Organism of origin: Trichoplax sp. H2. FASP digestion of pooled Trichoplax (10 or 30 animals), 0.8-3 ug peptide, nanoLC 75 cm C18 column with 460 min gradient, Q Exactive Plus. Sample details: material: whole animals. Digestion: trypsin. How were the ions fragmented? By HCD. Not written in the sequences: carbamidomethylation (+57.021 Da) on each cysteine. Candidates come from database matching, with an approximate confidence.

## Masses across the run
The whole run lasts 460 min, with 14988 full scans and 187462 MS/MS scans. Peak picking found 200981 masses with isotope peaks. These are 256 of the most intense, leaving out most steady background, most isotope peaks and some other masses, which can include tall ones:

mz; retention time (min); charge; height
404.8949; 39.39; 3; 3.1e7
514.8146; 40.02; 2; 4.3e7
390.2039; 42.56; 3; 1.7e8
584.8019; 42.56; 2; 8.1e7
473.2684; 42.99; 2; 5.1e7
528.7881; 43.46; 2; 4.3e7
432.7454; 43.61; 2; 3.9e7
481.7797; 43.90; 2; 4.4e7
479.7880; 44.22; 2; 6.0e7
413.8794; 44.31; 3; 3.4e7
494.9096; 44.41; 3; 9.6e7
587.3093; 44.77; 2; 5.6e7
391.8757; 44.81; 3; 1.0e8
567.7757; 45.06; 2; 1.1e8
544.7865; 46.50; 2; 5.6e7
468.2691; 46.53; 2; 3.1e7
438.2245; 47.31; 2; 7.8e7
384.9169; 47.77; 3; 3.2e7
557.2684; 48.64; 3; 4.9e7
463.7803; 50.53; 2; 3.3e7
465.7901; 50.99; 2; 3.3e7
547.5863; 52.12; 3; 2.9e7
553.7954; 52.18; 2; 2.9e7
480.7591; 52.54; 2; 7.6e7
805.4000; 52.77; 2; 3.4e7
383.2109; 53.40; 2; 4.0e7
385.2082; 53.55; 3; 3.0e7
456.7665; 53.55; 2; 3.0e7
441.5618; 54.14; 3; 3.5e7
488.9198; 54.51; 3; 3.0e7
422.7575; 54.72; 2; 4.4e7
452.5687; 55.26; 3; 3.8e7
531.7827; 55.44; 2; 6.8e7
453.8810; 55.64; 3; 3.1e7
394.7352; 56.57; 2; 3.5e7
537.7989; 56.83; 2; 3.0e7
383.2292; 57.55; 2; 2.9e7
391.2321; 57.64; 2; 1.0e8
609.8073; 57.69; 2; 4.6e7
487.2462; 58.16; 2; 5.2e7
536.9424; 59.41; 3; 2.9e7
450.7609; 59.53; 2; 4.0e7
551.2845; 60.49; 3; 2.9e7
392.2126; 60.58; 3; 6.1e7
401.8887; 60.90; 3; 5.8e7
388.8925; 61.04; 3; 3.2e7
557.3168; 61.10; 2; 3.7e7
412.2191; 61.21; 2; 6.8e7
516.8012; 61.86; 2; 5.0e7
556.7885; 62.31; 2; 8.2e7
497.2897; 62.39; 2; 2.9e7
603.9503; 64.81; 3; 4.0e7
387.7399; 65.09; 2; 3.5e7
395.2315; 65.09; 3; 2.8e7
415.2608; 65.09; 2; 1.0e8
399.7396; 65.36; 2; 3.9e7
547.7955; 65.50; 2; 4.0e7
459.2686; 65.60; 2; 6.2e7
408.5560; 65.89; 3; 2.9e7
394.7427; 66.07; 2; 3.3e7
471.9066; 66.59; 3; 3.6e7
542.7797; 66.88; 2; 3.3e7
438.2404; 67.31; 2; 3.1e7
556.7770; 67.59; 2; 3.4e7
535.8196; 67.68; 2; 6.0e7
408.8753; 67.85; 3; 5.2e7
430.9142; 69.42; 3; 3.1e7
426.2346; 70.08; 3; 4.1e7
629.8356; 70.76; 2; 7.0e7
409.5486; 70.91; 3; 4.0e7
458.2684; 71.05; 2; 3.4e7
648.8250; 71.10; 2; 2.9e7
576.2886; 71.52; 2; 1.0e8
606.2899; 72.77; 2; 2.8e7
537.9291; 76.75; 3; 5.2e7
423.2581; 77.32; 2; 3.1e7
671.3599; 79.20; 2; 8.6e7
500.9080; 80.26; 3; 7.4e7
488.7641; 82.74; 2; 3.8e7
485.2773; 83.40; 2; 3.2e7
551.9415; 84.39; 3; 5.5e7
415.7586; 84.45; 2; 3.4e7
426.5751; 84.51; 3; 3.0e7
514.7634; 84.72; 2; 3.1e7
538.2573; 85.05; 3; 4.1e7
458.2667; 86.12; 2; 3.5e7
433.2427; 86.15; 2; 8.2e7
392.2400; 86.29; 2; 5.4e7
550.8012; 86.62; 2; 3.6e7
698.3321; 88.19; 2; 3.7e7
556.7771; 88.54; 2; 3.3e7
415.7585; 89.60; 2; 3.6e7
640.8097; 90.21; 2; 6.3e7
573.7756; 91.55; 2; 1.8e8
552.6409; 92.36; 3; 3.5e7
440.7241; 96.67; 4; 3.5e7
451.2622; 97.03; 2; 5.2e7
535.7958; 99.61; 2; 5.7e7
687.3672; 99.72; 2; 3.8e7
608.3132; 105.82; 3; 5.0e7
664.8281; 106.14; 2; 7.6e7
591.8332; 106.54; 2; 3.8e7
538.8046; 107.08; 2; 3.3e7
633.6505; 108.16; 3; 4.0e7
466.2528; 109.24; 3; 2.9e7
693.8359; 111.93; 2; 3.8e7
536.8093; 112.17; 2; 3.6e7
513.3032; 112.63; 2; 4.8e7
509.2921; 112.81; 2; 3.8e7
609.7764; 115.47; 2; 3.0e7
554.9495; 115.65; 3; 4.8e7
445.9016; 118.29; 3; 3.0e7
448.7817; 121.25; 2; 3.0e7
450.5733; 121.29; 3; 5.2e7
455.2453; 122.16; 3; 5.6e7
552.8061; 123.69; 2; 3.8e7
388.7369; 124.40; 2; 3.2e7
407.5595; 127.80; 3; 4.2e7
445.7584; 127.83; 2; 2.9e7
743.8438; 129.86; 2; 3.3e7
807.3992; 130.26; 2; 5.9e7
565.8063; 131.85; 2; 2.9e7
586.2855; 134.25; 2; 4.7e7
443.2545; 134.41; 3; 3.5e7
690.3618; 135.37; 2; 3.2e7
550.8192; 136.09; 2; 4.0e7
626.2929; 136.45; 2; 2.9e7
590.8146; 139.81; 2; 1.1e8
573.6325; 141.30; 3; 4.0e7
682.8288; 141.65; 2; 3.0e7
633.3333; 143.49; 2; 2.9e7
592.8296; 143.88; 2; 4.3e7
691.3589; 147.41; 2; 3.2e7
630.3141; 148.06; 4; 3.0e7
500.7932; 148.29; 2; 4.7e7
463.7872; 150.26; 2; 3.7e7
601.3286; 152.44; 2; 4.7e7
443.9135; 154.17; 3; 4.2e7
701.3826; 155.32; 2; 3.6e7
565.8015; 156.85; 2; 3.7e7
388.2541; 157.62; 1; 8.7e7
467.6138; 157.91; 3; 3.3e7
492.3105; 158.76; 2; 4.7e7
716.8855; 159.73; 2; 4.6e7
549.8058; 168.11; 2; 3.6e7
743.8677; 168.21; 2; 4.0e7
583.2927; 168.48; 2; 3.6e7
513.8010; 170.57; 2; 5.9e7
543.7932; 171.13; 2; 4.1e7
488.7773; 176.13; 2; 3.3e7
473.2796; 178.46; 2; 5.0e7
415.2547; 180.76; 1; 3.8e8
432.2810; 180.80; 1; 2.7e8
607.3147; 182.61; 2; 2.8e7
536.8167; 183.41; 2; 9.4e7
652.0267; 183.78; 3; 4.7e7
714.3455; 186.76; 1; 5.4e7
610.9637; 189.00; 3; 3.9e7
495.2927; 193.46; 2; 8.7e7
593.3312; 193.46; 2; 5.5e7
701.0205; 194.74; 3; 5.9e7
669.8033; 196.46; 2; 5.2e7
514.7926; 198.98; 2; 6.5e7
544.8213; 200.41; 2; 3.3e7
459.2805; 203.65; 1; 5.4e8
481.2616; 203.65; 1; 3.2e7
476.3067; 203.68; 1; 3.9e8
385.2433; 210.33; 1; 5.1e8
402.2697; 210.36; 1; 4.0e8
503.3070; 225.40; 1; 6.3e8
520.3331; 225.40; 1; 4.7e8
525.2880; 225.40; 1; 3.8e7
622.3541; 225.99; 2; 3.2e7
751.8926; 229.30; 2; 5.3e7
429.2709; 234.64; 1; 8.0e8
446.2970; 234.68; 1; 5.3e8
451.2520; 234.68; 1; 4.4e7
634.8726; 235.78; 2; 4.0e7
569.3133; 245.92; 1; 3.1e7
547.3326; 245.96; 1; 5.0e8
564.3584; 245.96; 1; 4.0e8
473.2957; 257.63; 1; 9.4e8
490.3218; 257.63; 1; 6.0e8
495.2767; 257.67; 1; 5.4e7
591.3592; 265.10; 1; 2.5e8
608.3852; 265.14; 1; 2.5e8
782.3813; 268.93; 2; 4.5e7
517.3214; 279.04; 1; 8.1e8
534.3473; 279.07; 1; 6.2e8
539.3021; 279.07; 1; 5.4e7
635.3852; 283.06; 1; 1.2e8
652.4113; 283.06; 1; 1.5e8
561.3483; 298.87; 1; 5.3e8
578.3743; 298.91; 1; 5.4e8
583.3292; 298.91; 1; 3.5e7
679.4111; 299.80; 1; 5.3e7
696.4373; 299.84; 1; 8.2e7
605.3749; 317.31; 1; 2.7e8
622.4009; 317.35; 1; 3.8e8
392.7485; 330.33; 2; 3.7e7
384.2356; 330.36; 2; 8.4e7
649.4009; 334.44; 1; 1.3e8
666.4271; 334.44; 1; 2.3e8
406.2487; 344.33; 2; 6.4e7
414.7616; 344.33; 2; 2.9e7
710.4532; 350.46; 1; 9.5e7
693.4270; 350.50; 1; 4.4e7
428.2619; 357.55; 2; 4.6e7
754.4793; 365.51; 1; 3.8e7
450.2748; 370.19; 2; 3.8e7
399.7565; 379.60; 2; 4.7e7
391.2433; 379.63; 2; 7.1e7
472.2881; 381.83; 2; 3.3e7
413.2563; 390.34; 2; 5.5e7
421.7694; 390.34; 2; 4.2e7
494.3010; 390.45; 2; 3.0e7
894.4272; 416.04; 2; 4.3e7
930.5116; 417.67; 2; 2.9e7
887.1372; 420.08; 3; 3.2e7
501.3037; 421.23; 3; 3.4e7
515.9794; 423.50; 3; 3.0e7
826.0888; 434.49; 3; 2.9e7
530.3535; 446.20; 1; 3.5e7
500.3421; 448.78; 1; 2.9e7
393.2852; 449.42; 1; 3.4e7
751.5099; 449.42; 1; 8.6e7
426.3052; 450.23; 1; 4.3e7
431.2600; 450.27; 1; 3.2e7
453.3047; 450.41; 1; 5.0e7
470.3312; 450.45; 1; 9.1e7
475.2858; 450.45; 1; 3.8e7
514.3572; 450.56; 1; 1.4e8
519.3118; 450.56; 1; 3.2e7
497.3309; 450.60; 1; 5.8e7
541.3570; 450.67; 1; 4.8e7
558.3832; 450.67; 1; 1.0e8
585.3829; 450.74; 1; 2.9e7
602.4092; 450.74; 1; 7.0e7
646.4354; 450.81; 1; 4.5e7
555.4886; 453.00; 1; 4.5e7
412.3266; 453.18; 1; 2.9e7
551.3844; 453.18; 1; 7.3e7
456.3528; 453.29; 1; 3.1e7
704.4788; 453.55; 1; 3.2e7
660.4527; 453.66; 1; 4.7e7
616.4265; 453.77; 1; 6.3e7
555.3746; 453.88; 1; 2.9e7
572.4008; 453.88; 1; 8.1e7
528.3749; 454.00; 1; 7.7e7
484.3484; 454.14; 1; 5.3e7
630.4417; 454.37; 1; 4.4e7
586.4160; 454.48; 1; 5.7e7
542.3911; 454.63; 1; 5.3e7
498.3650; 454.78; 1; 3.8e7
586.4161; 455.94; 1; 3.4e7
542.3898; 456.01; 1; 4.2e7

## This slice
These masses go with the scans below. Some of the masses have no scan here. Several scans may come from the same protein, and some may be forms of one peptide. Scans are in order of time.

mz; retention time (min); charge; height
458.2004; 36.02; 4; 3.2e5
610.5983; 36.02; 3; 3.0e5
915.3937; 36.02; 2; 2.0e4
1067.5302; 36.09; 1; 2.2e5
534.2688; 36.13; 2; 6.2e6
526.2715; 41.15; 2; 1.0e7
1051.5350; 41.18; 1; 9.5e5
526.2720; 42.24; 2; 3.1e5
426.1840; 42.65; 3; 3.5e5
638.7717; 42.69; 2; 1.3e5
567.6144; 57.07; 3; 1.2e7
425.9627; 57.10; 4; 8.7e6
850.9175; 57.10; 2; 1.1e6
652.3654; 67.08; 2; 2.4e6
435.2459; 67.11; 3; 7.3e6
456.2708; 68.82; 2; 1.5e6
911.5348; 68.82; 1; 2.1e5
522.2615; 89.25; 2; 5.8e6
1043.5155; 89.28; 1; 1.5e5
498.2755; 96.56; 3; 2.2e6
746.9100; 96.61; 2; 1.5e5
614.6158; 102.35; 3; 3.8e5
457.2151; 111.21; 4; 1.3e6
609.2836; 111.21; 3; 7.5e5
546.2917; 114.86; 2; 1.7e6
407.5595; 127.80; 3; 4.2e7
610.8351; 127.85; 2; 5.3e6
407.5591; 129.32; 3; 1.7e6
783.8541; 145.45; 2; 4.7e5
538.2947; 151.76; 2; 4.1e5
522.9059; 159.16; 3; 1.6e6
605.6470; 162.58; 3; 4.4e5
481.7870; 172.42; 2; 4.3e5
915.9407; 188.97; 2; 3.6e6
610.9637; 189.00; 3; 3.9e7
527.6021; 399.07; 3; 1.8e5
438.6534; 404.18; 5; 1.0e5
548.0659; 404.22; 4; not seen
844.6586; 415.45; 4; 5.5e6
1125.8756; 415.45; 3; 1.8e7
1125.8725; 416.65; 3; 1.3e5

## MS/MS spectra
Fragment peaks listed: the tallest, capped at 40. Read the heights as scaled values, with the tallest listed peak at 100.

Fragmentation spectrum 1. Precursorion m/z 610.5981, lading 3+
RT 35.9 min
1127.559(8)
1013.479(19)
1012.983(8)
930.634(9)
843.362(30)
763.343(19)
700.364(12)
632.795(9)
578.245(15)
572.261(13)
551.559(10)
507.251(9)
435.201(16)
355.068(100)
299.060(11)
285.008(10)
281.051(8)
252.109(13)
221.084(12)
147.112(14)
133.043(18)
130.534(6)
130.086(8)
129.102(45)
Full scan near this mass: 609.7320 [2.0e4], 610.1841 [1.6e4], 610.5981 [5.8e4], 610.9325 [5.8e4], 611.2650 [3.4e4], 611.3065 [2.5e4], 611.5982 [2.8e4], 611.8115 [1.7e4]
Proposed peptide: GSCNFHNPTDKHCQK
Confidence: 0.99
Alternative assignments: -
Annotation:
y1-18 129.102
y1-17 130.086
imm C(cam) 133.043
y1 147.112
y3 435.201
y8^2 507.251
y4 572.261
y10^2 632.795
y5 700.364
y12^2 763.343
y13^2 843.362
y8 1013.479

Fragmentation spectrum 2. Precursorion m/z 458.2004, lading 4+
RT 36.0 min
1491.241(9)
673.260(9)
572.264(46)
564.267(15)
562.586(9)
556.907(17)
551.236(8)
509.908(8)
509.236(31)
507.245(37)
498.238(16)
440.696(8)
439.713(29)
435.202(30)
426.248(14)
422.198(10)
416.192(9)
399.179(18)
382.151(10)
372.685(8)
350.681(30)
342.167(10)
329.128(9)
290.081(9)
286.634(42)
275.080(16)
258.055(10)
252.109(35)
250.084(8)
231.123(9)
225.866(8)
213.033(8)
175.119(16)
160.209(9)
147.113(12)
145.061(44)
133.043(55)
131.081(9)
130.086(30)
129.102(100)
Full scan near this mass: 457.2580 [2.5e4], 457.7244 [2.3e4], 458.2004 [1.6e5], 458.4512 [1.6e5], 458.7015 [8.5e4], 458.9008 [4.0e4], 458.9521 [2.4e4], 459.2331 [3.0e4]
Same neutral mass as scan 1, in a different charge state and at about the same time. Recurring here: that scan's y1, y3, y4 and y8^2.
Proposed peptide: GSCNFHNPTDKHCQK
Confidence: 0.99
Alternative assignments: -
Annotation:
y1-18 129.102
y1-17 130.086
imm C(cam) 133.043
b2 145.061
y1 147.113
int. HN 252.109
int. CN 275.080
y4^2 286.634
y5-17^2 342.167
y5^2 350.681
int. NFH 399.179
y10^3 422.198
y3 435.202
y8-18^2 498.238
y8^2 507.245
y12^3 509.236
y9^2 564.267
y4 572.264

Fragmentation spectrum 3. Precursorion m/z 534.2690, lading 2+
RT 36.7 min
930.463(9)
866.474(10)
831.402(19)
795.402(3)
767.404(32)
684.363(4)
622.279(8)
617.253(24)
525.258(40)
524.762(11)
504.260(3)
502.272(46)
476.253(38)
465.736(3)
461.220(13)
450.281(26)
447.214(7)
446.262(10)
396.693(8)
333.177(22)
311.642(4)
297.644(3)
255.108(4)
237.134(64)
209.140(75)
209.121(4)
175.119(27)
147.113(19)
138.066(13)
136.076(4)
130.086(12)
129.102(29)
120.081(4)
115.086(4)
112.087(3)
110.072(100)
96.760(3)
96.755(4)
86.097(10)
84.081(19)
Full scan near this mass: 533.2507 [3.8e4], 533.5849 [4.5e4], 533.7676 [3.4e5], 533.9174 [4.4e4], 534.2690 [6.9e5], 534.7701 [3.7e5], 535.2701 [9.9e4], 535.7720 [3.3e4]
Proposed peptide: HVM(ox)THLGEK
Confidence: 0.99
Alternative assignments: -
Annotation:
imm K-17 84.081
imm L/I 86.097
imm H 110.072
y1-18 129.102
y1-17 130.086
y1 147.113
a2 209.140
b2 237.134
b5^2 311.642
y3 333.177
b7^2 396.693
y4 446.262
b8^2 461.220
y8^2 465.736
parent-64^2 502.272
parent-18^2 525.258
b5 622.279
y6 684.363
y7-64 767.404
y7 831.402
y8-64 866.474
y8 930.463

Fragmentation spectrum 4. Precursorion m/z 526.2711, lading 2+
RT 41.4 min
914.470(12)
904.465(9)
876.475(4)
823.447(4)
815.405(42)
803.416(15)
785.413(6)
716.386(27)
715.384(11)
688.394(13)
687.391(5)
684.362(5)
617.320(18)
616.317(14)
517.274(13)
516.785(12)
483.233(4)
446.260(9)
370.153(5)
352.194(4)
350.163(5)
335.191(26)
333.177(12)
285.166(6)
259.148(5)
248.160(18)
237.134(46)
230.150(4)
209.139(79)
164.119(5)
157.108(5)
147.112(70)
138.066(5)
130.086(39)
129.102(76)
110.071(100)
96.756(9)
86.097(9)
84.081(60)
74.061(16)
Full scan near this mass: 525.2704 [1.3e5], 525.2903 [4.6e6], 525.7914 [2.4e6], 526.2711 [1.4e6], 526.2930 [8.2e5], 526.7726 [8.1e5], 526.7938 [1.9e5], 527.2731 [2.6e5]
Compared with scan 3, this peptide measures about 16.00 Da lighter. Shared peaks include that scan's b2, y1, y3, y4 and y6. Shifted by that mass: scan 3's y7 to 815.405, y8 to 914.470.
Proposed peptide: HVMTHLGEK
Confidence: 0.99
Alternative assignments: -
Annotation:
imm T 74.061
imm K-17 84.081
imm L/I 86.097
imm H 110.071
y1-18 129.102
y1-17 130.086
y1 147.112
a2 209.139
b2 237.134
y3 333.177
b3-18 350.163
int. THL 352.194
int. MTH 370.153
y4 446.260
int. MTHL 483.233
y6 684.362
y7 815.405
y8 914.470

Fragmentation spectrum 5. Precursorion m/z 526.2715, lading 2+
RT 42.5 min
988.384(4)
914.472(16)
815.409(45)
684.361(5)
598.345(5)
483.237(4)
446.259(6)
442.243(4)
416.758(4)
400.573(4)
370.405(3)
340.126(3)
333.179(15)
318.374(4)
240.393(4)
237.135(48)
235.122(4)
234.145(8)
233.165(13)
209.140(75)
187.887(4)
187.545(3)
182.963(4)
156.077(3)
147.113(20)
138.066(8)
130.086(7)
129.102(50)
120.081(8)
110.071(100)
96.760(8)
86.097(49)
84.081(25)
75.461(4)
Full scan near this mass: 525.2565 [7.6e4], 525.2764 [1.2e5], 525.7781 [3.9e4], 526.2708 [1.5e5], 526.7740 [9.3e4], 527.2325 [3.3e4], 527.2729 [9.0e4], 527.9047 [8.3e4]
The same precursor as scan 4. Shared peaks include that scan's b2, y1, y3, y4, y6, y7 and y8.
Proposed peptide: HVMTHLGEK
Confidence: 0.99
Alternative assignments: -
Annotation:
imm K-17 84.081
imm L/I 86.097
imm H 110.071
y1-18 129.102
y1-17 130.086
y1 147.113
a2 209.140
b2 237.135
y3 333.179
y4 446.259
int. MTHL 483.237
y6 684.361
y7 815.409
y8 914.472

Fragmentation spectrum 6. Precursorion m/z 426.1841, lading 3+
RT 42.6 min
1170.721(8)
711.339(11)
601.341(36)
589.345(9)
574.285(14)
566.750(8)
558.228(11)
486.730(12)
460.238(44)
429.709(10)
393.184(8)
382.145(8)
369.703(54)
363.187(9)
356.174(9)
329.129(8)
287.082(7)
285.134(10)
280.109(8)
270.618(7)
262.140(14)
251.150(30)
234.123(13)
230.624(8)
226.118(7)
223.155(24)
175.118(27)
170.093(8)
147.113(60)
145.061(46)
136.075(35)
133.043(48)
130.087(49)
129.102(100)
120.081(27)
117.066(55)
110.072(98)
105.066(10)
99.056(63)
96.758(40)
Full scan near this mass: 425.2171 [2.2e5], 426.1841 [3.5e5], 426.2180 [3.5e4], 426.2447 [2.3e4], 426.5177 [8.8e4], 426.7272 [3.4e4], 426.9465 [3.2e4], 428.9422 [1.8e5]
Relative to scan 1, this peptide measures about 553.24 Da lighter. The peaks in common include scan 1's y1. Moved by the same mass, divided by the ion's charge: that scan's y8 to 460.238 (y4 here), y8^2 to 230.624 (y4^2 here), y10^2 to 356.174 (y6^2 here), y12^2 to 486.730 (y8^2 here), y13^2 to 566.750 (y9^2 here).
Proposed peptide: GSCNFHNPTDK
Confidence: 0.99
Alternative assignments: -
Annotation:
imm H 110.072
a2 117.066
imm F 120.081
y1-18 129.102
y1-17 130.087
imm C(cam) 133.043
b2 145.061
y1 147.113
y4^2 230.624
y2 262.140
int. FH 285.134
b3-18 287.082
y6^2 356.174
y3 363.187
y7^2 429.709
y4 460.238
y8^2 486.730
y9-17^2 558.228
y9^2 566.750
y5 574.285
y6 711.339

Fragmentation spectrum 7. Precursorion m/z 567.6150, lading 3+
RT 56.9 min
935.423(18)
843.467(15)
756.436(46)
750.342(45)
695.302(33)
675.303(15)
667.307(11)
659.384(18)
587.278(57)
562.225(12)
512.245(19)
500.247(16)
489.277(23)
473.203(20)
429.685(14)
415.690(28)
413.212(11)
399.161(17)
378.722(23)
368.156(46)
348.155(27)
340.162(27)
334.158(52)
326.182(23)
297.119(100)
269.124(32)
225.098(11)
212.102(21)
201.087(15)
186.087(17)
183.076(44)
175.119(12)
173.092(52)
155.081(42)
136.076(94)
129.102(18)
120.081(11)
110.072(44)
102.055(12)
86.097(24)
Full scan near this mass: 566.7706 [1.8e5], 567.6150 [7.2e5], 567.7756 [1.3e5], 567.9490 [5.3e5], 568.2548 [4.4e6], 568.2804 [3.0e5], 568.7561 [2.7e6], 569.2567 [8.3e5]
Proposed peptide: GSRPCHYSPGISGVAR
Confidence: 0.90
Alternative assignments: -
Annotation:
imm L/I 86.097
imm H 110.072
imm Y 136.076
y1 175.119
b6^2 348.155
y8^2 378.722
b7^2 429.685
b8^2 473.203
y5 489.277
y7 659.384
a6 667.307
b6 695.302
y8 756.436
y9 843.467
Probable second peptide in the scan: EAGGAYSSSHLG (2+, m/z 568.25): b2 201.087, y3 326.182, y4 413.212, y5 500.247, y6 587.278, y7 750.342, y10 935.423

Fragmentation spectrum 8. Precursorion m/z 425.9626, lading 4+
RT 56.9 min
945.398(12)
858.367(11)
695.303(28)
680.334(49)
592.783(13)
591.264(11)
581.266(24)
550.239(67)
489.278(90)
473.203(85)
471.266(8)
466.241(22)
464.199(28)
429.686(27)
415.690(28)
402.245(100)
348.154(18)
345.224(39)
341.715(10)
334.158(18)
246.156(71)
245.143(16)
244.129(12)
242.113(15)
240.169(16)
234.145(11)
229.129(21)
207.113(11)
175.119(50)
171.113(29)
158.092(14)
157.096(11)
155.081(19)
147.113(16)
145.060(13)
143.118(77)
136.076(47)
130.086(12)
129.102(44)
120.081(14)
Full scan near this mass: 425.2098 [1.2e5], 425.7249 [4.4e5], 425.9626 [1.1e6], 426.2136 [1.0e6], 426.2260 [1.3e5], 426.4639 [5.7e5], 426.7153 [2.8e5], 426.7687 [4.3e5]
The same neutral mass as scan 7, in a different charge state and at about the same time. Recurring here: that scan's b6, b6^2, b7^2, b8^2, y1 and y5.
Proposed peptide: GSRPCHYSPGISGVAR
Confidence: 0.99
Alternative assignments: -
Annotation:
int. GV-28 129.102
imm Y 136.076
int. GI-28 143.118
b2 145.060
int. PG 155.081
int. GV 157.096
y1-17 158.092
int. GI 171.113
y1 175.119
y2-17 229.129
int. SPG 242.113
int. SGV 244.129
y5^2 245.143
y2 246.156
y3 345.224
b6^2 348.154
y4 402.245
b7^2 429.686
b8-18^2 464.199
y5-18 471.266
b8^2 473.203
y5 489.278
b10^2 550.239
b6 695.303
b7 858.367
b8 945.398

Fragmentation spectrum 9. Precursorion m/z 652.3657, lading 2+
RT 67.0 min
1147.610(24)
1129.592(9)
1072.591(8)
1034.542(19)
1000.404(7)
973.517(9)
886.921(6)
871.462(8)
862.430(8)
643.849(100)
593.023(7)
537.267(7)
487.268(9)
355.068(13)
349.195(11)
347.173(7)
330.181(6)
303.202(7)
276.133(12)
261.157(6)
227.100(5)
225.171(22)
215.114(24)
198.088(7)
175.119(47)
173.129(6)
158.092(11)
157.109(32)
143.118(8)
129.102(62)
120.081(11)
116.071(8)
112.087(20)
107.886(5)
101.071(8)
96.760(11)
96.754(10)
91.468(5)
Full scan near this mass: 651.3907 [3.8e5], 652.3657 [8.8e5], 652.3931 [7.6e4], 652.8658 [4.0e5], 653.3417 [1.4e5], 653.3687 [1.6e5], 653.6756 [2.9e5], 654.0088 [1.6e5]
Proposed peptide: RIYLQGGQGVGR
Confidence: 0.99
Alternative assignments: -
Annotation:
imm Q 101.071
imm R-17 112.087
y1-18 157.109
y1-17 158.092
y1 175.119
y2-17 215.114
b9^2 487.268
parent-17^2 643.849
y9 871.462
b9 973.517
y10 1034.542
b10 1072.591
b11 1129.592
y11 1147.610

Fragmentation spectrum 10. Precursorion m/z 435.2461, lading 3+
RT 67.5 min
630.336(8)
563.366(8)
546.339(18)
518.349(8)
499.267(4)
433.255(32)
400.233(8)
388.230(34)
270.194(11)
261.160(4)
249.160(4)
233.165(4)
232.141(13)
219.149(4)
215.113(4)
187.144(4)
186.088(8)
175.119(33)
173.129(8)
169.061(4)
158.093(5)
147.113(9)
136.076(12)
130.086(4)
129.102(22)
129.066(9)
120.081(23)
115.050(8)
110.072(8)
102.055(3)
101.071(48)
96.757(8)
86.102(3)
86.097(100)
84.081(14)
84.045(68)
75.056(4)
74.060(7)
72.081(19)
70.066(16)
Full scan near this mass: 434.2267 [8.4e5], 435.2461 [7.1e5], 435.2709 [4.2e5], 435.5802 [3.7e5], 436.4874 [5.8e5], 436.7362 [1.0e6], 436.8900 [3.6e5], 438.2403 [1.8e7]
Proposed peptide: RIYLQGGQGVGR
Confidence: 0.99
Alternative assignments: -
Annotation:
imm V 72.081
imm Q-17 84.045
imm L/I 86.097
imm Q 101.071
int. GG 115.050
imm Y 136.076
y1-17 158.093
y1 175.119
int. QG 186.088
y2-17 215.113
y2 232.141
b2 270.194
y4 388.230
b3 433.255
y5-17 499.267
b4 546.339
y7 630.336

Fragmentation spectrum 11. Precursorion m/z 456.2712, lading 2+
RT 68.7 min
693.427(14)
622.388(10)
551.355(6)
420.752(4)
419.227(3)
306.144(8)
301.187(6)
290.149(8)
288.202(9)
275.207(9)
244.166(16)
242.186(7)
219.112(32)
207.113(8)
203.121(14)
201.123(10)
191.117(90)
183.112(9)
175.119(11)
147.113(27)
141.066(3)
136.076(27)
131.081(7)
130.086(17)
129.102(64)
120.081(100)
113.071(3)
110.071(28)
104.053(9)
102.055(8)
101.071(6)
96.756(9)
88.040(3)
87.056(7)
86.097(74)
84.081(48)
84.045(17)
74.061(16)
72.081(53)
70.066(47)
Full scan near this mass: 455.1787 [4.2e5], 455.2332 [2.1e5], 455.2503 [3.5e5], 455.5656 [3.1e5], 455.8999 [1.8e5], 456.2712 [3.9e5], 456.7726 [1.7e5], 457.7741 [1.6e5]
Proposed peptide: AFAAYLKK
Confidence: 0.99
Alternative assignments: -
Annotation:
imm K-17 84.081
imm L/I 86.097
imm F 120.081
y1-18 129.102
y1-17 130.086
imm Y 136.076
y1 147.113
a2 191.117
b2 219.112
int. LK 242.186
y2 275.207
b3 290.149
int. AAY 306.144
int. AAYL 419.227
y7^2 420.752
y4 551.355
y5 622.388
y6 693.427

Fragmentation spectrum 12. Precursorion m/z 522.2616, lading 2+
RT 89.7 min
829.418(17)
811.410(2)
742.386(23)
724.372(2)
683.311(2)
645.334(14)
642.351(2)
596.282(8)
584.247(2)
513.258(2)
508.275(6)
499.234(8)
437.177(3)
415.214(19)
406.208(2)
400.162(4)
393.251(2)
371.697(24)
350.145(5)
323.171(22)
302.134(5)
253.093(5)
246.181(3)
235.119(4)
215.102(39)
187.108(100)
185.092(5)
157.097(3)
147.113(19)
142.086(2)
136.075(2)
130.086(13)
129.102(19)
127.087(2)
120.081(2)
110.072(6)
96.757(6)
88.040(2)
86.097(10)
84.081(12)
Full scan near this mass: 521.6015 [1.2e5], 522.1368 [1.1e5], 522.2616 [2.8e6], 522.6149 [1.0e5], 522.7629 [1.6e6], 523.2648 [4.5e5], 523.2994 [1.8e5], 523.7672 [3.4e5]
Proposed peptide: DVSPHDFVK
Confidence: 0.99
Alternative assignments: -
Annotation:
imm K-17 84.081
a1 88.040
imm H 110.072
imm F 120.081
y1-18 129.102
y1-17 130.086
y1 147.113
int. SP-28 157.097
int. SP 185.092
a2 187.108
b2 215.102
int. PH 235.119
y2 246.181
int. HD 253.093
b3 302.134
y5^2 323.171
int. PHD 350.145
y6^2 371.697
y3 393.251
int. HDF 400.162
y7-18^2 406.208
y7^2 415.214
int. SPHD 437.177
y4 508.275
parent-18^2 513.258
int. PHDFV 596.282
y5 645.334
y6-18 724.372
y6 742.386
y7-18 811.410
y7 829.418

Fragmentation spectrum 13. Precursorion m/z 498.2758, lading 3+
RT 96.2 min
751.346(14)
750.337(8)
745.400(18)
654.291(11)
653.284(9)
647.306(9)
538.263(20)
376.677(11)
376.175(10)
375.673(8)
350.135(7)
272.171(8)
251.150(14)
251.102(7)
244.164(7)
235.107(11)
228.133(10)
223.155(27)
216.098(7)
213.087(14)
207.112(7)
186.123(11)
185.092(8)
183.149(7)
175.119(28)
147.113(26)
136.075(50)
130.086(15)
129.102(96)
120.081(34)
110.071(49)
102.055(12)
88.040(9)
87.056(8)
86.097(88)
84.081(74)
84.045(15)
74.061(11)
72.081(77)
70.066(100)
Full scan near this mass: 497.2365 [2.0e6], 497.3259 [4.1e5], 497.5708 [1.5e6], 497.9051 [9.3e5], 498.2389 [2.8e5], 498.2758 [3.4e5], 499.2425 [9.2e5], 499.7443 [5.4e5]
Proposed peptide: SGKLNVPDHVDLAK
Confidence: 0.60
Alternative assignments: -
Annotation:
imm P 70.066
imm V 72.081
y1^2 74.061
imm K-17 84.081
imm L/I 86.097
imm N 87.056
imm D 88.040
imm H 110.071
y1-18 129.102
y1-17 130.086
y1 147.113

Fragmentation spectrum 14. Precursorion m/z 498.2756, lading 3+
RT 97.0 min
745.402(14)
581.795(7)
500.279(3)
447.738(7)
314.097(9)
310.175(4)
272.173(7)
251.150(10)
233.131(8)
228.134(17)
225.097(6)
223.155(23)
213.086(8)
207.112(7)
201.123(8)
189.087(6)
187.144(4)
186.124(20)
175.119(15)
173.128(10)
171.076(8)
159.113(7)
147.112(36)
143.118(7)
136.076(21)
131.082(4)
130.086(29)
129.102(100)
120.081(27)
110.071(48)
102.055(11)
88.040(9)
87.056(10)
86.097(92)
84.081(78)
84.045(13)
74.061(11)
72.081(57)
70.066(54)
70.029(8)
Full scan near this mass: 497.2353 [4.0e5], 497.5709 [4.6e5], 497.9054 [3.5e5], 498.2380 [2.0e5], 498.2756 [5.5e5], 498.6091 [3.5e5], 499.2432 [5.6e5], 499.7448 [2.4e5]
Proposed peptide: SGKLNVPDHVDLAK
Confidence: 0.90
Alternative assignments: -
Annotation:
imm P 70.066
imm V 72.081
y1^2 74.061
imm K-17 84.081
imm L/I 86.097
imm N 87.056
imm D 88.040
imm H 110.071
y1-18 129.102
y1-17 130.086
y1 147.112
int. GK 186.124
y2-17 201.123
int. PD 213.086
int. LN 228.134
y8^2 447.738
b5 500.279
b11^2 581.795

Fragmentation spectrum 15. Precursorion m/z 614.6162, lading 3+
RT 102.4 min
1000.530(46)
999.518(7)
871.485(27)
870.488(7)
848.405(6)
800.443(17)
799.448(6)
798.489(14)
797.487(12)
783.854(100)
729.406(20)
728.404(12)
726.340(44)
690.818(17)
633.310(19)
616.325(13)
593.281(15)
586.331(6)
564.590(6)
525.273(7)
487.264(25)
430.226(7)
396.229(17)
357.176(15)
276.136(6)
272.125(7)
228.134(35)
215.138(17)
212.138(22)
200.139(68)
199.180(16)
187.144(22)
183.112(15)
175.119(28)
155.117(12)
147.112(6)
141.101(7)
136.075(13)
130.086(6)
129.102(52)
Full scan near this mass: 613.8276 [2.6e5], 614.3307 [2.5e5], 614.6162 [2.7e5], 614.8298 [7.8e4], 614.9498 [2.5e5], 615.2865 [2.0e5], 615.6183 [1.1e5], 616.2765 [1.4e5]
Proposed peptide: M(ox)KDADSEEEIREAFR
Confidence: 0.99
Alternative assignments: -
Annotation:
y1 175.119
b2-64 212.138
b2 276.136
y6^2 396.229
y8^2 525.273
parent-64^3 593.281
y10^2 633.310
y11^2 690.818
y12^2 726.340
y13^2 783.854
Probable second peptide in the scan: NIEAAIQPNTR (2+, m/z 613.83): b2 228.134, b3 357.176, y4 487.264, y6 728.404, y9 999.518

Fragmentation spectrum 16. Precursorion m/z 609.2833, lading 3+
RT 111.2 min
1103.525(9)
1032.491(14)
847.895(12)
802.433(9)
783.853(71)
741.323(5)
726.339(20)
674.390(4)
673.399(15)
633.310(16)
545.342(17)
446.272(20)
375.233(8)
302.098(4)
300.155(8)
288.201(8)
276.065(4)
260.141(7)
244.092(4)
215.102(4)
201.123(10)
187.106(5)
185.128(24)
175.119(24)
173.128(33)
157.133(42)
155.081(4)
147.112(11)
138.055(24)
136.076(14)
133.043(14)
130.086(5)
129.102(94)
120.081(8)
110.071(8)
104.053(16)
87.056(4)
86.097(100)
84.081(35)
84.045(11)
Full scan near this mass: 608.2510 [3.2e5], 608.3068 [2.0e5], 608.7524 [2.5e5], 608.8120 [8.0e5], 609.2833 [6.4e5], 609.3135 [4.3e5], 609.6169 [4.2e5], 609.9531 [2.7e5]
Relative to scan 15, the neutral mass is about 16.00 Da lighter. The peaks in common include that scan's y1, y10^2, y12^2 and y13^2. Shifted by that mass: that scan's b2 to 260.141.
Proposed peptide: MKDADSEEEIREAFR
Confidence: 0.90
Alternative assignments: -
Annotation:
imm E-18 84.045
imm K-17 84.081
imm L/I 86.097
imm M 104.053
imm F 120.081
y1 175.119
b2 260.141
int. DAD 302.098
y10^2 633.310
y12^2 726.339
y13^2 783.853
y14^2 847.895
y8-17 1032.491

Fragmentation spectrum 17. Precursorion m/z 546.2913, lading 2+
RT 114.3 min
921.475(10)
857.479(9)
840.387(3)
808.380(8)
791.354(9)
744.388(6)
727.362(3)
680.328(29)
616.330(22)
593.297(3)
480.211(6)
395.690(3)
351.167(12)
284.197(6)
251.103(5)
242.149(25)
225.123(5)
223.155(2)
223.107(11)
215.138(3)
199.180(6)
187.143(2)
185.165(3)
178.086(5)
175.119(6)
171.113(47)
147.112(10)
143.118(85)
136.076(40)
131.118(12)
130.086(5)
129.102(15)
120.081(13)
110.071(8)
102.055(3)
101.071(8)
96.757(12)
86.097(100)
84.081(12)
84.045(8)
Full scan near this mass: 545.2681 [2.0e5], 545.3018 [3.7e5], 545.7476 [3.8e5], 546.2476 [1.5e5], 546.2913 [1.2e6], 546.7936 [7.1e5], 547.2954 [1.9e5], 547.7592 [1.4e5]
Proposed peptide: AVLQSLEGM(ox)K
Confidence: 0.99
Alternative assignments: -
Annotation:
imm E-18 84.045
imm K-17 84.081
imm L/I 86.097
imm Q 101.071
imm E 102.055
y1-18 129.102
y1-17 130.086
a2 143.118
y1 147.112
b2 171.113
int. LQ 242.149
b3 284.197
y3 351.167
y7-18^2 395.690
y4 480.211
y5 593.297
y6-64 616.330
y6 680.328
y7-64 744.388
y7-17 791.354
y7 808.380
y8 921.475

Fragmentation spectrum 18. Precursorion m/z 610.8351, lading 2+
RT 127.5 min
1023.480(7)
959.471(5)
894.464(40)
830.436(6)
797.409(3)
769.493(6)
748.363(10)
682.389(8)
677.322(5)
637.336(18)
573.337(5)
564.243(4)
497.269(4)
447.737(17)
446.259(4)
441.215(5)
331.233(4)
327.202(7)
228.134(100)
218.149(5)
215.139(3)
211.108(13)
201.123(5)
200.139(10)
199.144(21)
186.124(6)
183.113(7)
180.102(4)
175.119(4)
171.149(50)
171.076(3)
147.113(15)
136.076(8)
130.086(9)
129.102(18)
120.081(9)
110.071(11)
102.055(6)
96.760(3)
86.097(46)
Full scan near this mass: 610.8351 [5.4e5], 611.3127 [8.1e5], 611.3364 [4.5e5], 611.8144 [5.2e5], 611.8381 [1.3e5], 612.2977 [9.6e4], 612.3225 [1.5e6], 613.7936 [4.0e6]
Relative to scan 14, this peptide measures about 272.15 Da lighter. The peaks in common include scan 14's y1 and y8^2. Moved by the same mass: that scan's b5 to 228.134 (b2 here).
Proposed peptide: LNVPDHVDLAK
Confidence: 0.99
Alternative assignments: -
Annotation:
imm L/I 86.097
imm H 110.071
y1-18 129.102
y1-17 130.086
y1 147.113
a2 200.139
y2-17 201.123
b2-17 211.108
y2 218.149
b2 228.134
b3 327.202
y3 331.233
y4 446.259
y8^2 447.737
y9^2 497.269
int. PDHVD 564.243
int. PDHVDL 677.322
y6 682.389
y7 797.409
y8 894.464

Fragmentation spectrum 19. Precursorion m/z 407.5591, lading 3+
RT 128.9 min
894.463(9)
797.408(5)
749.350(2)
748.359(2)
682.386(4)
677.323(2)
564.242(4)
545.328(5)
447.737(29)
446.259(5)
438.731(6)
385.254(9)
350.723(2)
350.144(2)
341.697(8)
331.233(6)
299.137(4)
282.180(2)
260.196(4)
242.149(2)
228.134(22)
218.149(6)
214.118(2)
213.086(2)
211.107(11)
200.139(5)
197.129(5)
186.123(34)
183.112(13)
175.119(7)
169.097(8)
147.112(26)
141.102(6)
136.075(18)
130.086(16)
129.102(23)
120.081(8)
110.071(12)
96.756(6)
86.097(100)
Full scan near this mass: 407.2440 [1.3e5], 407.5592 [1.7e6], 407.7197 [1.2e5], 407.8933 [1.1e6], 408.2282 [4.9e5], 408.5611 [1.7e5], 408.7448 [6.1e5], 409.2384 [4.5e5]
Same neutral mass as scan 18, in a different charge state. The peaks in common include scan 18's y1, y2, y3, y4, y6, y7, y8 and y8^2.
Proposed peptide: LNVPDHVDLAK
Confidence: 0.99
Alternative assignments: -
Annotation:
imm L/I 86.097
imm H 110.071
y1-18 129.102
y1-17 130.086
y1 147.112
int. NV-28 186.123
int. VP 197.129
a2 200.139
b2-17 211.107
int. PD 213.086
int. NV 214.118
y2 218.149
b2 228.134
y3 331.233
y6^2 341.697
int. PDH 350.144
y8-18^2 438.731
y4 446.259
y8^2 447.737
y5 545.328
int. PDHVD 564.242
int. PDHVDL 677.323
y6 682.386
y7 797.408
y8 894.463

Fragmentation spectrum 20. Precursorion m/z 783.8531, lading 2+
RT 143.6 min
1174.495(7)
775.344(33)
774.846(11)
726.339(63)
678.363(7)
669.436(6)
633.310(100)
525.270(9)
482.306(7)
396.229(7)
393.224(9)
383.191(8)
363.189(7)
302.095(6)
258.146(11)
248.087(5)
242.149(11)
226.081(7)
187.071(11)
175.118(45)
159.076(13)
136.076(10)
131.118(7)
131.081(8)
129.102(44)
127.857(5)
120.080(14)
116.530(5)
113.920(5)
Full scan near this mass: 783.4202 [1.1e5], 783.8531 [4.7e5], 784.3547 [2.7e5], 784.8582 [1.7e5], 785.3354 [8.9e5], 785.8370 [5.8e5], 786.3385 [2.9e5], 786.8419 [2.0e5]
Relative to scan 16, this peptide measures about 259.14 Da lighter. Shared peaks include that scan's y1, y10^2 and y12^2.
Proposed peptide: DADSEEEIREAFR
Confidence: 0.99
Alternative assignments: -
Annotation:
imm F 120.080
a2 159.076
y1 175.118
b2 187.071
b3 302.095
y3 393.224
y6^2 396.229
y8^2 525.270
y10^2 633.310
y5 678.363
y12^2 726.339
parent-18^2 774.846
parent-17^2 775.344

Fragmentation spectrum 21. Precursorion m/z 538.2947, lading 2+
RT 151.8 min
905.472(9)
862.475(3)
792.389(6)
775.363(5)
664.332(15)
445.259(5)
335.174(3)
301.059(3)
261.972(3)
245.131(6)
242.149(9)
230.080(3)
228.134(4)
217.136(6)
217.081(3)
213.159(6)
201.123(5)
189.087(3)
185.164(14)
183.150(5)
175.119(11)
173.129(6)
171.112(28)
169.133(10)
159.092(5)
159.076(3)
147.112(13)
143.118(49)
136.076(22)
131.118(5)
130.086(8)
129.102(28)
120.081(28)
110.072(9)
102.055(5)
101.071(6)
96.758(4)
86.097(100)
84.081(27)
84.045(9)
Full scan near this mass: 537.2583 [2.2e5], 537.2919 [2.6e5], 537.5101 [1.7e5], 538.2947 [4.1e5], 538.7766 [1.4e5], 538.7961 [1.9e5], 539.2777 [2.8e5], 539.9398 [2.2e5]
Relative to scan 17, the neutral mass is about 15.99 Da lighter. The peaks in common include scan 17's b2 and y1. Moved by the same mass: scan 17's y3 to 335.174, y6 to 664.332, y7 to 792.389, y8 to 905.472.
Proposed peptide: AVLQSLEGMK
Confidence: 0.99
Alternative assignments: -
Annotation:
imm E-18 84.045
imm K-17 84.081
imm L/I 86.097
imm Q 101.071
imm E 102.055
y1-18 129.102
y1-17 130.086
a2 143.118
y1 147.112
b2 171.112
int. SL-28 173.129
int. VL-28 185.164
int. SL 201.123
int. VL 213.159
int. LQ 242.149
y3 335.174
y6 664.332
y7-17 775.363
y7 792.389
y8 905.472

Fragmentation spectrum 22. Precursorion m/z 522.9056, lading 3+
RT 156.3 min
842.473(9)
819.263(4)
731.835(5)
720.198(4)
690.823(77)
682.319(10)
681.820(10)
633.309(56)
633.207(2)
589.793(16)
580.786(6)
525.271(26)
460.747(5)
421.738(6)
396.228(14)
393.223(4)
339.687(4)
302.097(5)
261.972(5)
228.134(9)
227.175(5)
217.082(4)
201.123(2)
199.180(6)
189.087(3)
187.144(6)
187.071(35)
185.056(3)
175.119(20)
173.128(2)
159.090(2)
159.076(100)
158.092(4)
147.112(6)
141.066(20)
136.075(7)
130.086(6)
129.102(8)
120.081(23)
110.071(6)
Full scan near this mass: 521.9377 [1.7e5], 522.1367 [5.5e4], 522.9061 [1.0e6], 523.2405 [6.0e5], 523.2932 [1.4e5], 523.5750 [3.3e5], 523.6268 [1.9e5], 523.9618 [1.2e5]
Same neutral mass as scan 20, in a different charge state, but 13 min later. Shared peaks include scan 20's b2, b3, y1, y3, y6^2, y8^2 and y10^2.
Proposed peptide: DADSEEEIREAFR
Confidence: 0.99
Alternative assignments: -
Annotation:
imm F 120.081
y1-17 158.092
a2 159.076
y1 175.119
b2 187.071
int. SE-28 189.087
int. SE 217.082
b3 302.097
y5^2 339.687
y3 393.223
y6^2 396.228
y7^2 460.747
y8^2 525.271
y9-18^2 580.786
y9^2 589.793
y10^2 633.309
y11-18^2 681.820
y11-18^2+i 682.319
y11^2 690.823

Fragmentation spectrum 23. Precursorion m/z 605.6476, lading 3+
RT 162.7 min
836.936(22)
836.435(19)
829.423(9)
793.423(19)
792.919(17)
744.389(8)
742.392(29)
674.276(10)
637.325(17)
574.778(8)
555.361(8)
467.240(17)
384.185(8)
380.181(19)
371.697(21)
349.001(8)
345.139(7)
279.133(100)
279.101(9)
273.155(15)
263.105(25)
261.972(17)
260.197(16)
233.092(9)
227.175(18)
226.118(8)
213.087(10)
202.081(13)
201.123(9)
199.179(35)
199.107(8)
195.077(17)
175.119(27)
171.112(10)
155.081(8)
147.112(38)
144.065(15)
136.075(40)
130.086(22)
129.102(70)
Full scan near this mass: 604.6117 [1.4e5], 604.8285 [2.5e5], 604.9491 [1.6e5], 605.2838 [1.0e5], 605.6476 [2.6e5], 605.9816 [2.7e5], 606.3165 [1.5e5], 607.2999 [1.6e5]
Compared with scan 12, the neutral mass is about 771.41 Da heavier. Shared peaks include scan 12's y1, y6, y6^2 and y7.
Proposed peptide: (ac)-TSGGVTVKDVSPHDFVK
Confidence: 0.90
Alternative assignments: -
Annotation:
y1-18 129.102
y1-17 130.086
b1 144.065
y1 147.112
int. SGG 202.081
b2-18 213.087
b4 345.139
y6^2 371.697
y6 742.392
y15^2 792.919
y15^2+i 793.423
y7 829.423
y16^2 836.435
y16^2+i 836.936

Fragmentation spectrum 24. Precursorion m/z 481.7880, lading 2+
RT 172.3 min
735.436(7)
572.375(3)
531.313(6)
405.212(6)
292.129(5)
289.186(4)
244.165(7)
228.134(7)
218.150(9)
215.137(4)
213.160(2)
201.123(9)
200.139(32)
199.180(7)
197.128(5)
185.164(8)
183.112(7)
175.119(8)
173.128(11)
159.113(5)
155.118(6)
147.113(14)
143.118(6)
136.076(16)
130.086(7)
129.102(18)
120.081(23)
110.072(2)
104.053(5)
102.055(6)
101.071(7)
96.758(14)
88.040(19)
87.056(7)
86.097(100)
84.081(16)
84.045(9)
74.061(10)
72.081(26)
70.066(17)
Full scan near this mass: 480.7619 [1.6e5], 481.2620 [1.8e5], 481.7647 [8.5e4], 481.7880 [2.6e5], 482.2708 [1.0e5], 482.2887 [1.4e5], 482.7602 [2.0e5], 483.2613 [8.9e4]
Proposed peptide: NLYQLIAK
Confidence: 0.98
Alternative assignments: -
Annotation:
imm Q-17 84.045
imm K-17 84.081
imm L/I 86.097
a1 87.056
imm Q 101.071
y1-18 129.102
y1-17 130.086
imm Y 136.076
y1 147.113
a2 200.139
y2-17 201.123
y2 218.150
b2 228.134
int. YQ 292.129
int. LYQ 405.212
y5 572.375
y6 735.436

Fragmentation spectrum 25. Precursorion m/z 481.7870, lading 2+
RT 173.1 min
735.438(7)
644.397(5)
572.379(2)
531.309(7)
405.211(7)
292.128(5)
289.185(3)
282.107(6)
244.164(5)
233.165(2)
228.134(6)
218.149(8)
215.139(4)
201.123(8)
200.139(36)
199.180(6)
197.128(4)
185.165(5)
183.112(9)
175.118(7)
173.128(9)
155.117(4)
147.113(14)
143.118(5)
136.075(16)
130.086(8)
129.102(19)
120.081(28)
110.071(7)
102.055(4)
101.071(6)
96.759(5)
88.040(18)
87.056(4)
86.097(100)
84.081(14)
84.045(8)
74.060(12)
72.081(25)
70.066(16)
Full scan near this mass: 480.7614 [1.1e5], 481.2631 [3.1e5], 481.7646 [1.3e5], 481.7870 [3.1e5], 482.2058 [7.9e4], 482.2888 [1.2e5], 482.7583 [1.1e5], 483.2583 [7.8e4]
Same precursor as scan 24. Recurring here: that scan's b2, y1, y2, y5 and y6.
Proposed peptide: NLYQLIAK
Confidence: 0.99
Alternative assignments: -
Annotation:
imm Q-17 84.045
imm K-17 84.081
imm L/I 86.097
a1 87.056
imm Q 101.071
y1-18 129.102
y1-17 130.086
imm Y 136.075
y1 147.113
a2 200.139
y2-17 201.123
y2 218.149
b2 228.134
int. YQ 292.128
int. LYQ 405.211
y5 572.379
y6 735.438

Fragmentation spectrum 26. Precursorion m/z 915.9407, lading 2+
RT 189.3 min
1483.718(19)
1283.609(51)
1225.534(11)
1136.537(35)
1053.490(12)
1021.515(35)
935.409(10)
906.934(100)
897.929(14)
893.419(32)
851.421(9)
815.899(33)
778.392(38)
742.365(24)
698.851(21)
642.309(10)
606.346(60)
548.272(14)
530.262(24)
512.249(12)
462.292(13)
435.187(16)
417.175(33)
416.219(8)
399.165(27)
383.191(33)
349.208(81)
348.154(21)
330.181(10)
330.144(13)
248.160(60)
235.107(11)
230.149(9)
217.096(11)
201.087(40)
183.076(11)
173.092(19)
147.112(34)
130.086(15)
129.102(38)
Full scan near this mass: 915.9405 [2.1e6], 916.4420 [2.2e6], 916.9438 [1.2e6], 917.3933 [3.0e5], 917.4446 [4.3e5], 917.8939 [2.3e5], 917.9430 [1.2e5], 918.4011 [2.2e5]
Proposed peptide: EAFSLFDKDGDGSITTK
Confidence: 0.99
Alternative assignments: -
Annotation:
y1-18 129.102
y1-17 130.086
y1 147.112
a2 173.092
b2-18 183.076
b2 201.087
int. FS-18 217.096
y2-18 230.149
int. FS 235.107
y2 248.160
b3-18 330.144
b3 348.154
y3 349.208
b4-18 417.175
b4 435.187
y4 462.292
b5-18 530.262
b5 548.272
y6 606.346
y12^2 642.309
y13^2 698.851
y14^2 742.365
y8 778.392
y15^2 815.899
y16^2 851.421
y9 893.419
parent-18^2 906.934
y10 1021.515
b9 1053.490
y11 1136.537
b11 1225.534
y12 1283.609
y14 1483.718

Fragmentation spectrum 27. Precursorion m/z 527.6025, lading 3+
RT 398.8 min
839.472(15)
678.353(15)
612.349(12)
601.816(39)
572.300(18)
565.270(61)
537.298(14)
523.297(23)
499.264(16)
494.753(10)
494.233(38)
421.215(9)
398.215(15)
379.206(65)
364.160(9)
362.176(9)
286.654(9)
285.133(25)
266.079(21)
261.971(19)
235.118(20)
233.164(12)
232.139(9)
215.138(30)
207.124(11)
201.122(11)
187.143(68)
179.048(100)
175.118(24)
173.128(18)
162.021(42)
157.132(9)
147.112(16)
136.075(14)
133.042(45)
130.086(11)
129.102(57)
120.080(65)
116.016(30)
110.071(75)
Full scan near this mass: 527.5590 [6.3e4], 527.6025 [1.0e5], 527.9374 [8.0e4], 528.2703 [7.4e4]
Proposed peptide: TLFHILNPHELSC
Confidence: 0.99
Alternative assignments: -
Annotation:
imm H 110.071
imm F 120.080
imm C(cam) 133.042
int. LS-28 173.128
y1 179.048
a2 187.143
int. LS 201.122
int. PH-28 207.124
b2 215.138
int. PH 235.118
y2 266.079
int. FH 285.133
int. PHE 364.160
int. LFH 398.215
b4 499.264
b9^2 537.298
b10^2 601.816
b5 612.349
b7 839.472

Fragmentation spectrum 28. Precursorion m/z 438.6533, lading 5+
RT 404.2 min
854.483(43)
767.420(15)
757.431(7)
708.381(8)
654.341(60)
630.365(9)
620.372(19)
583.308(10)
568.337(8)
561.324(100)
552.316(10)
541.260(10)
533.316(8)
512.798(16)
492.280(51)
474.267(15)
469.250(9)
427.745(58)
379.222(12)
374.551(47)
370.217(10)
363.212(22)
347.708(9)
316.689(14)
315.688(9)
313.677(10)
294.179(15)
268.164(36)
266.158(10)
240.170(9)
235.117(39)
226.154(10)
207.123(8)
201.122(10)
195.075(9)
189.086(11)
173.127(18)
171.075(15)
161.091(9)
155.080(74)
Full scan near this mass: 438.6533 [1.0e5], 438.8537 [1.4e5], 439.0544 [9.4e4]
Proposed peptide: APKEDLITSLPGLPHKPTFK
Confidence: 0.99
Alternative assignments: -
Annotation:
int. PG 155.080
int. TS-28 161.091
int. TS-18 171.075
int. SL-28 173.127
int. TS 189.086
int. SL 201.122
int. PH-28 207.123
int. PK 226.154
int. PH 235.117
int. HK 266.158
int. LPG 268.164
y2 294.179
int. PHK 363.212
y6-18^2 370.217
y10^3 374.551
y6^2 379.222
y7^2 427.745
b9-18^2 469.250
y4-18 474.267
y4 492.280
y9^2 512.798
b5 541.260
y10-18^2 552.316
y10^2 561.324
int. PKEDL 583.308
y5 620.372
int. PGLPHK 630.365
b6 654.341
int. PHKPTF 708.381
y6 757.431
b7 767.420
y7 854.483

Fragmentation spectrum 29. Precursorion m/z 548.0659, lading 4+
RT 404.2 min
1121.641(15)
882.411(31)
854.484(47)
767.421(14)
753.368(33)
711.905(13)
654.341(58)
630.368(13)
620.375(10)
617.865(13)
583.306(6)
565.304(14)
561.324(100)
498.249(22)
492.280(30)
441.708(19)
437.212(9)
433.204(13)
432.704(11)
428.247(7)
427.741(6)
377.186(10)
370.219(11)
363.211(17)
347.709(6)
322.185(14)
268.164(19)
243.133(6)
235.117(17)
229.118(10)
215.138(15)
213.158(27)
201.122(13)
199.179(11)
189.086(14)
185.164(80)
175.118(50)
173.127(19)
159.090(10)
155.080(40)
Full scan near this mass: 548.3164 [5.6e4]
Same neutral mass as scan 28, at another charge and at about the same time. The peaks in common include scan 28's b6, b7, y4, y5, y7, y7^2 and y10^2.
Proposed peptide: APKEDLITSLPGLPHKPTFK
Confidence: 0.90
Alternative assignments: -
Annotation:
int. LPG 268.164
int. PHK 363.211
y7^2 427.741
y7^2+i 428.247
y4 492.280
y10^2 561.324
int. PKEDL 583.306
y11^2 617.865
y5 620.375
int. PGLPHK 630.368
b6 654.341
y13^2 711.905
b7 767.421
y7 854.484
y10 1121.641

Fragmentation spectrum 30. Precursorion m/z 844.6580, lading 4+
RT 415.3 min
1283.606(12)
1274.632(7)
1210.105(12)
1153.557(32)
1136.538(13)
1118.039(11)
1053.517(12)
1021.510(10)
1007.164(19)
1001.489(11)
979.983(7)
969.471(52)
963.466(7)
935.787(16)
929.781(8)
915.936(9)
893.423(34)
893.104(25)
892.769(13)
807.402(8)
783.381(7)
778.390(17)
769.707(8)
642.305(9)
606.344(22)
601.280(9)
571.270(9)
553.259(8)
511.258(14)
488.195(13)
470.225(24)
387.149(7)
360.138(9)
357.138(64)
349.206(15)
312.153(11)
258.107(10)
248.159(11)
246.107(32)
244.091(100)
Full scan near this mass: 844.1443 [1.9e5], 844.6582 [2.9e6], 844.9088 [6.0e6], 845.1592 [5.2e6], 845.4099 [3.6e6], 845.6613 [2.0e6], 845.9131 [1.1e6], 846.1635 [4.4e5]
Against scan 26, this peptide measures about 1544.74 Da heavier. Recurring here: scan 26's y3, y6, y8, y9, y10, y11, y12 and y12^2.
Proposed peptide: (ac)-ADQLTEEQIAEFKEAFSLFDKDGDGSITTK
Confidence: 0.99
Alternative assignments: -
Annotation:
int. DQ 244.091
y2 248.159
int. EQ 258.107
y3 349.206
b3 357.138
int. TEE 360.138
int. EEQ 387.149
b4 470.225
int. TEEQ 488.195
y10^2 511.258
b5-18 553.259
b5 571.270
y6 606.344
y12^2 642.305
y8 778.390
y24^3 892.769
y24^3+i 893.104
y9 893.423
y17^2 915.936
y25^3 935.787
y26^3 969.471
y18^2 979.983
y27^3 1007.164
y10 1021.510
y19^2 1053.517
y20^2 1118.039
y11 1136.538
y21^2 1153.557
y22^2 1210.105
y12 1283.606

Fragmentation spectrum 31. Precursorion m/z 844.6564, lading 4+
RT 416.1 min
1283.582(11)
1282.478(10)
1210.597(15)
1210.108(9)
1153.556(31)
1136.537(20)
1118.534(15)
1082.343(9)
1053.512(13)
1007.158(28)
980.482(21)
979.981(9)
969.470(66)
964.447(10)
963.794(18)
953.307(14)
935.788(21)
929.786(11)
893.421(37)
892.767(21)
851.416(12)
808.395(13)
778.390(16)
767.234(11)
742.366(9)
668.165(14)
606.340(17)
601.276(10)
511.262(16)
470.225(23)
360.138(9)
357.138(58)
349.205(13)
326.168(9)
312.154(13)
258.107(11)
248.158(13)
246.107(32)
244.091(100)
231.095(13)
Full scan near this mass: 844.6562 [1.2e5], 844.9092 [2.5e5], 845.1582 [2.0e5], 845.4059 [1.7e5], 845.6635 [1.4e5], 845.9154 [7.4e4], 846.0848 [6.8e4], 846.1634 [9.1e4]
Same precursor as scan 30. Shared peaks include scan 30's y18^2, y19^2, y21^2, y22^2, y24^3, y25^3, y26^3 and y27^3.
Proposed peptide: (ac)-ADQLTEEQIAEFKEAFSLFDKDGDGSITTK
Confidence: 0.99
Alternative assignments: -
Annotation:
int. TE 231.095
int. DQ 244.091
y2 248.158
int. EQ 258.107
y3 349.205
b3 357.138
int. TEE 360.138
b4 470.225
y10^2 511.262
y6 606.340
y14^2 742.366
y8 778.390
y16^2 851.416
y24^3 892.767
y9 893.421
y25^3 935.788
y26^3 969.470
y18^2 979.981
y27^3 1007.158
y19^2 1053.512
y11-18 1118.534
y11 1136.537
y21^2 1153.556
y22^2 1210.108

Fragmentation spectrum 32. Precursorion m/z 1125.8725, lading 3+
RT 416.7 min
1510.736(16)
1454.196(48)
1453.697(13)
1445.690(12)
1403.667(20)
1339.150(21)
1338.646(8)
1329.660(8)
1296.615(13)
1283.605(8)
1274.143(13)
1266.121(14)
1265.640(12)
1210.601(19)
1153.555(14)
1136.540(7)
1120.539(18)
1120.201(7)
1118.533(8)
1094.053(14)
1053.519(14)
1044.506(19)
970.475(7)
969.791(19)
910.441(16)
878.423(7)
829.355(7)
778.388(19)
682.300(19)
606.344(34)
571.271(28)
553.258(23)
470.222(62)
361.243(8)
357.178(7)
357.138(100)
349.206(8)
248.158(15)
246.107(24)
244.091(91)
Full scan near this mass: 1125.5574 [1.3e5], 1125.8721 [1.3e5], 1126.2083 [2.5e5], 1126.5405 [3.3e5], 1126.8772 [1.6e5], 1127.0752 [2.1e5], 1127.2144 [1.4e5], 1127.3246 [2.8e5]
The same neutral mass as scan 31, in a different charge state. Recurring here: scan 31's b4, y2, y3, y6, y8, y11, y19^2 and y21^2.
Proposed peptide: (ac)-ADQLTEEQIAEFKEAFSLFDKDGDGSITTK
Confidence: 0.90
Alternative assignments: -
Annotation:
int. DQ 244.091
y2 248.158
y3 349.206
b3 357.138
int. DQL 357.178
b4 470.222
b5-18 553.258
b5 571.271
y6 606.344
b6-18 682.300
y8 778.388
b7 829.355
y19-18^2 1044.506
y19^2 1053.519
y11-18 1118.533
parent-17^3 1120.201
b19^2 1120.539
y11 1136.540
y21^2 1153.555
y23^2 1274.143
y12 1283.605
y24-18^2 1329.660
y24^2 1338.646
y24^2+i 1339.150
y26^2 1453.697

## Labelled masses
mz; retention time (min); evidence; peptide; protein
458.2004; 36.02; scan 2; GSCNFHNPTDKHCQK; Carboxypeptidase (B3SBA2)
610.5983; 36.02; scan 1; GSCNFHNPTDKHCQK; Carboxypeptidase (B3SBA2)
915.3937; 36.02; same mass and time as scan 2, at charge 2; GSCNFHNPTDKHCQK; Carboxypeptidase (B3SBA2)
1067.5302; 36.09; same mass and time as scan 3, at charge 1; HVM(ox)THLGEK; Calmodulin (B3RJX8)
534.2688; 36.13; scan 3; HVM(ox)THLGEK; Calmodulin (B3RJX8)
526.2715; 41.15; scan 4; HVMTHLGEK; Calmodulin (B3RJX8)
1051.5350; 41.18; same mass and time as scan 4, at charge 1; HVMTHLGEK; Calmodulin (B3RJX8)
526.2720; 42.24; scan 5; HVMTHLGEK; Calmodulin (B3RJX8)
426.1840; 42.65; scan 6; GSCNFHNPTDK; Carboxypeptidase (B3SBA2)
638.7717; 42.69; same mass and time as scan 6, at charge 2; GSCNFHNPTDK; Carboxypeptidase (B3SBA2)
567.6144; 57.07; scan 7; GSRPCHYSPGISGVAR; 40S ribosomal protein S19 (B3S4T5)
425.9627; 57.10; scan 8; GSRPCHYSPGISGVAR; 40S ribosomal protein S19 (B3S4T5)
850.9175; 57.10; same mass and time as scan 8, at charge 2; GSRPCHYSPGISGVAR; 40S ribosomal protein S19 (B3S4T5)
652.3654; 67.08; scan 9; RIYLQGGQGVGR; 40S ribosomal protein S19 (B3S4T5)
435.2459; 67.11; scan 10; RIYLQGGQGVGR; 40S ribosomal protein S19 (B3S4T5)
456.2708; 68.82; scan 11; AFAAYLKK; 40S ribosomal protein S19 (B3S4T5)
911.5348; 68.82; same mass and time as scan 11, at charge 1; AFAAYLKK; 40S ribosomal protein S19 (B3S4T5)
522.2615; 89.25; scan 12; DVSPHDFVK; 40S ribosomal protein S19 (B3S4T5)
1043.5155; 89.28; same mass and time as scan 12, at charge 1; DVSPHDFVK; 40S ribosomal protein S19 (B3S4T5)
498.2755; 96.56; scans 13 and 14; SGKLNVPDHVDLAK; 40S ribosomal protein S19 (B3S4T5)
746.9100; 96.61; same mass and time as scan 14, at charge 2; SGKLNVPDHVDLAK; 40S ribosomal protein S19 (B3S4T5)
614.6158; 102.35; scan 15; M(ox)KDADSEEEIREAFR; Calmodulin (B3RJX8)
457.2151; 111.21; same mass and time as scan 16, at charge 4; MKDADSEEEIREAFR; Calmodulin (B3RJX8)
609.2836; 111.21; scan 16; MKDADSEEEIREAFR; Calmodulin (B3RJX8)
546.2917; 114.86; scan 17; AVLQSLEGM(ox)K; 40S ribosomal protein S19 (B3S4T5)
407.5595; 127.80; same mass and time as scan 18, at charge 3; LNVPDHVDLAK; 40S ribosomal protein S19 (B3S4T5)
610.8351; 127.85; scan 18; LNVPDHVDLAK; 40S ribosomal protein S19 (B3S4T5)
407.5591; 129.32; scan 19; LNVPDHVDLAK; 40S ribosomal protein S19 (B3S4T5)
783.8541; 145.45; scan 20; DADSEEEIREAFR; Calmodulin (B3RJX8)
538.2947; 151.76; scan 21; AVLQSLEGMK; 40S ribosomal protein S19 (B3S4T5)
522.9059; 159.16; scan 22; DADSEEEIREAFR; Calmodulin (B3RJX8)
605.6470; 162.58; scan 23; (ac)-TSGGVTVKDVSPHDFVK; 40S ribosomal protein S19 (B3S4T5)
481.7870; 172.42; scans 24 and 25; NLYQLIAK; L-dopachrome isomerase (B3RPN5)
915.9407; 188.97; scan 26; EAFSLFDKDGDGSITTK; Calmodulin (B3RJX8)
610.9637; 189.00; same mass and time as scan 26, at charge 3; EAFSLFDKDGDGSITTK; Calmodulin (B3RJX8)
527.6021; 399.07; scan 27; TLFHILNPHELSC; L-dopachrome isomerase (B3RPN5)
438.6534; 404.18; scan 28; APKEDLITSLPGLPHKPTFK; Carboxypeptidase (B3SBA2)
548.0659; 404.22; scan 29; APKEDLITSLPGLPHKPTFK; Carboxypeptidase (B3SBA2)
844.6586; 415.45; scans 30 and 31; (ac)-ADQLTEEQIAEFKEAFSLFDKDGDGSITTK; Calmodulin (B3RJX8)
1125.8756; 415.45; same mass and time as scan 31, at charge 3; (ac)-ADQLTEEQIAEFKEAFSLFDKDGDGSITTK; Calmodulin (B3RJX8)
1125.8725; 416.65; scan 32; (ac)-ADQLTEEQIAEFKEAFSLFDKDGDGSITTK; Calmodulin (B3RJX8)

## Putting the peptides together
- Scans 1, 2, 6, 28 and 29: 3 peptides of Carboxypeptidase (TRIADDRAFT_51073, B3SBA2, Trichoplax adhaerens). These scans cover residues 9-28 and 224-238 of its 408 residues.
- Scans 3, 4, 5, 15, 16, 20, 22, 26, 30, 31 and 32: 5 peptides of Calmodulin (TRIADDRAFT_37105, B3RJX8, Trichoplax adhaerens). These scans cover residues 2-31, 77-91 and 108-116 of its 149 residues.
- Scans 7, 8, 9, 10, 11, 12, 14, 17, 18, 19, 21 and 23: 8 peptides of 40S ribosomal protein S19 (TRIADDRAFT_38108, B3S4T5, Trichoplax adhaerens). These scans cover residues 2-40, 65-76 and 88-113 of its 147 residues. Scan 13 may belong here too.
- Scans 24, 25 and 27: 2 peptides of L-dopachrome isomerase (TRIADDRAFT_63671, B3RPN5, Trichoplax adhaerens). These scans cover residues 22-29 and 96-108 of its 108 residues.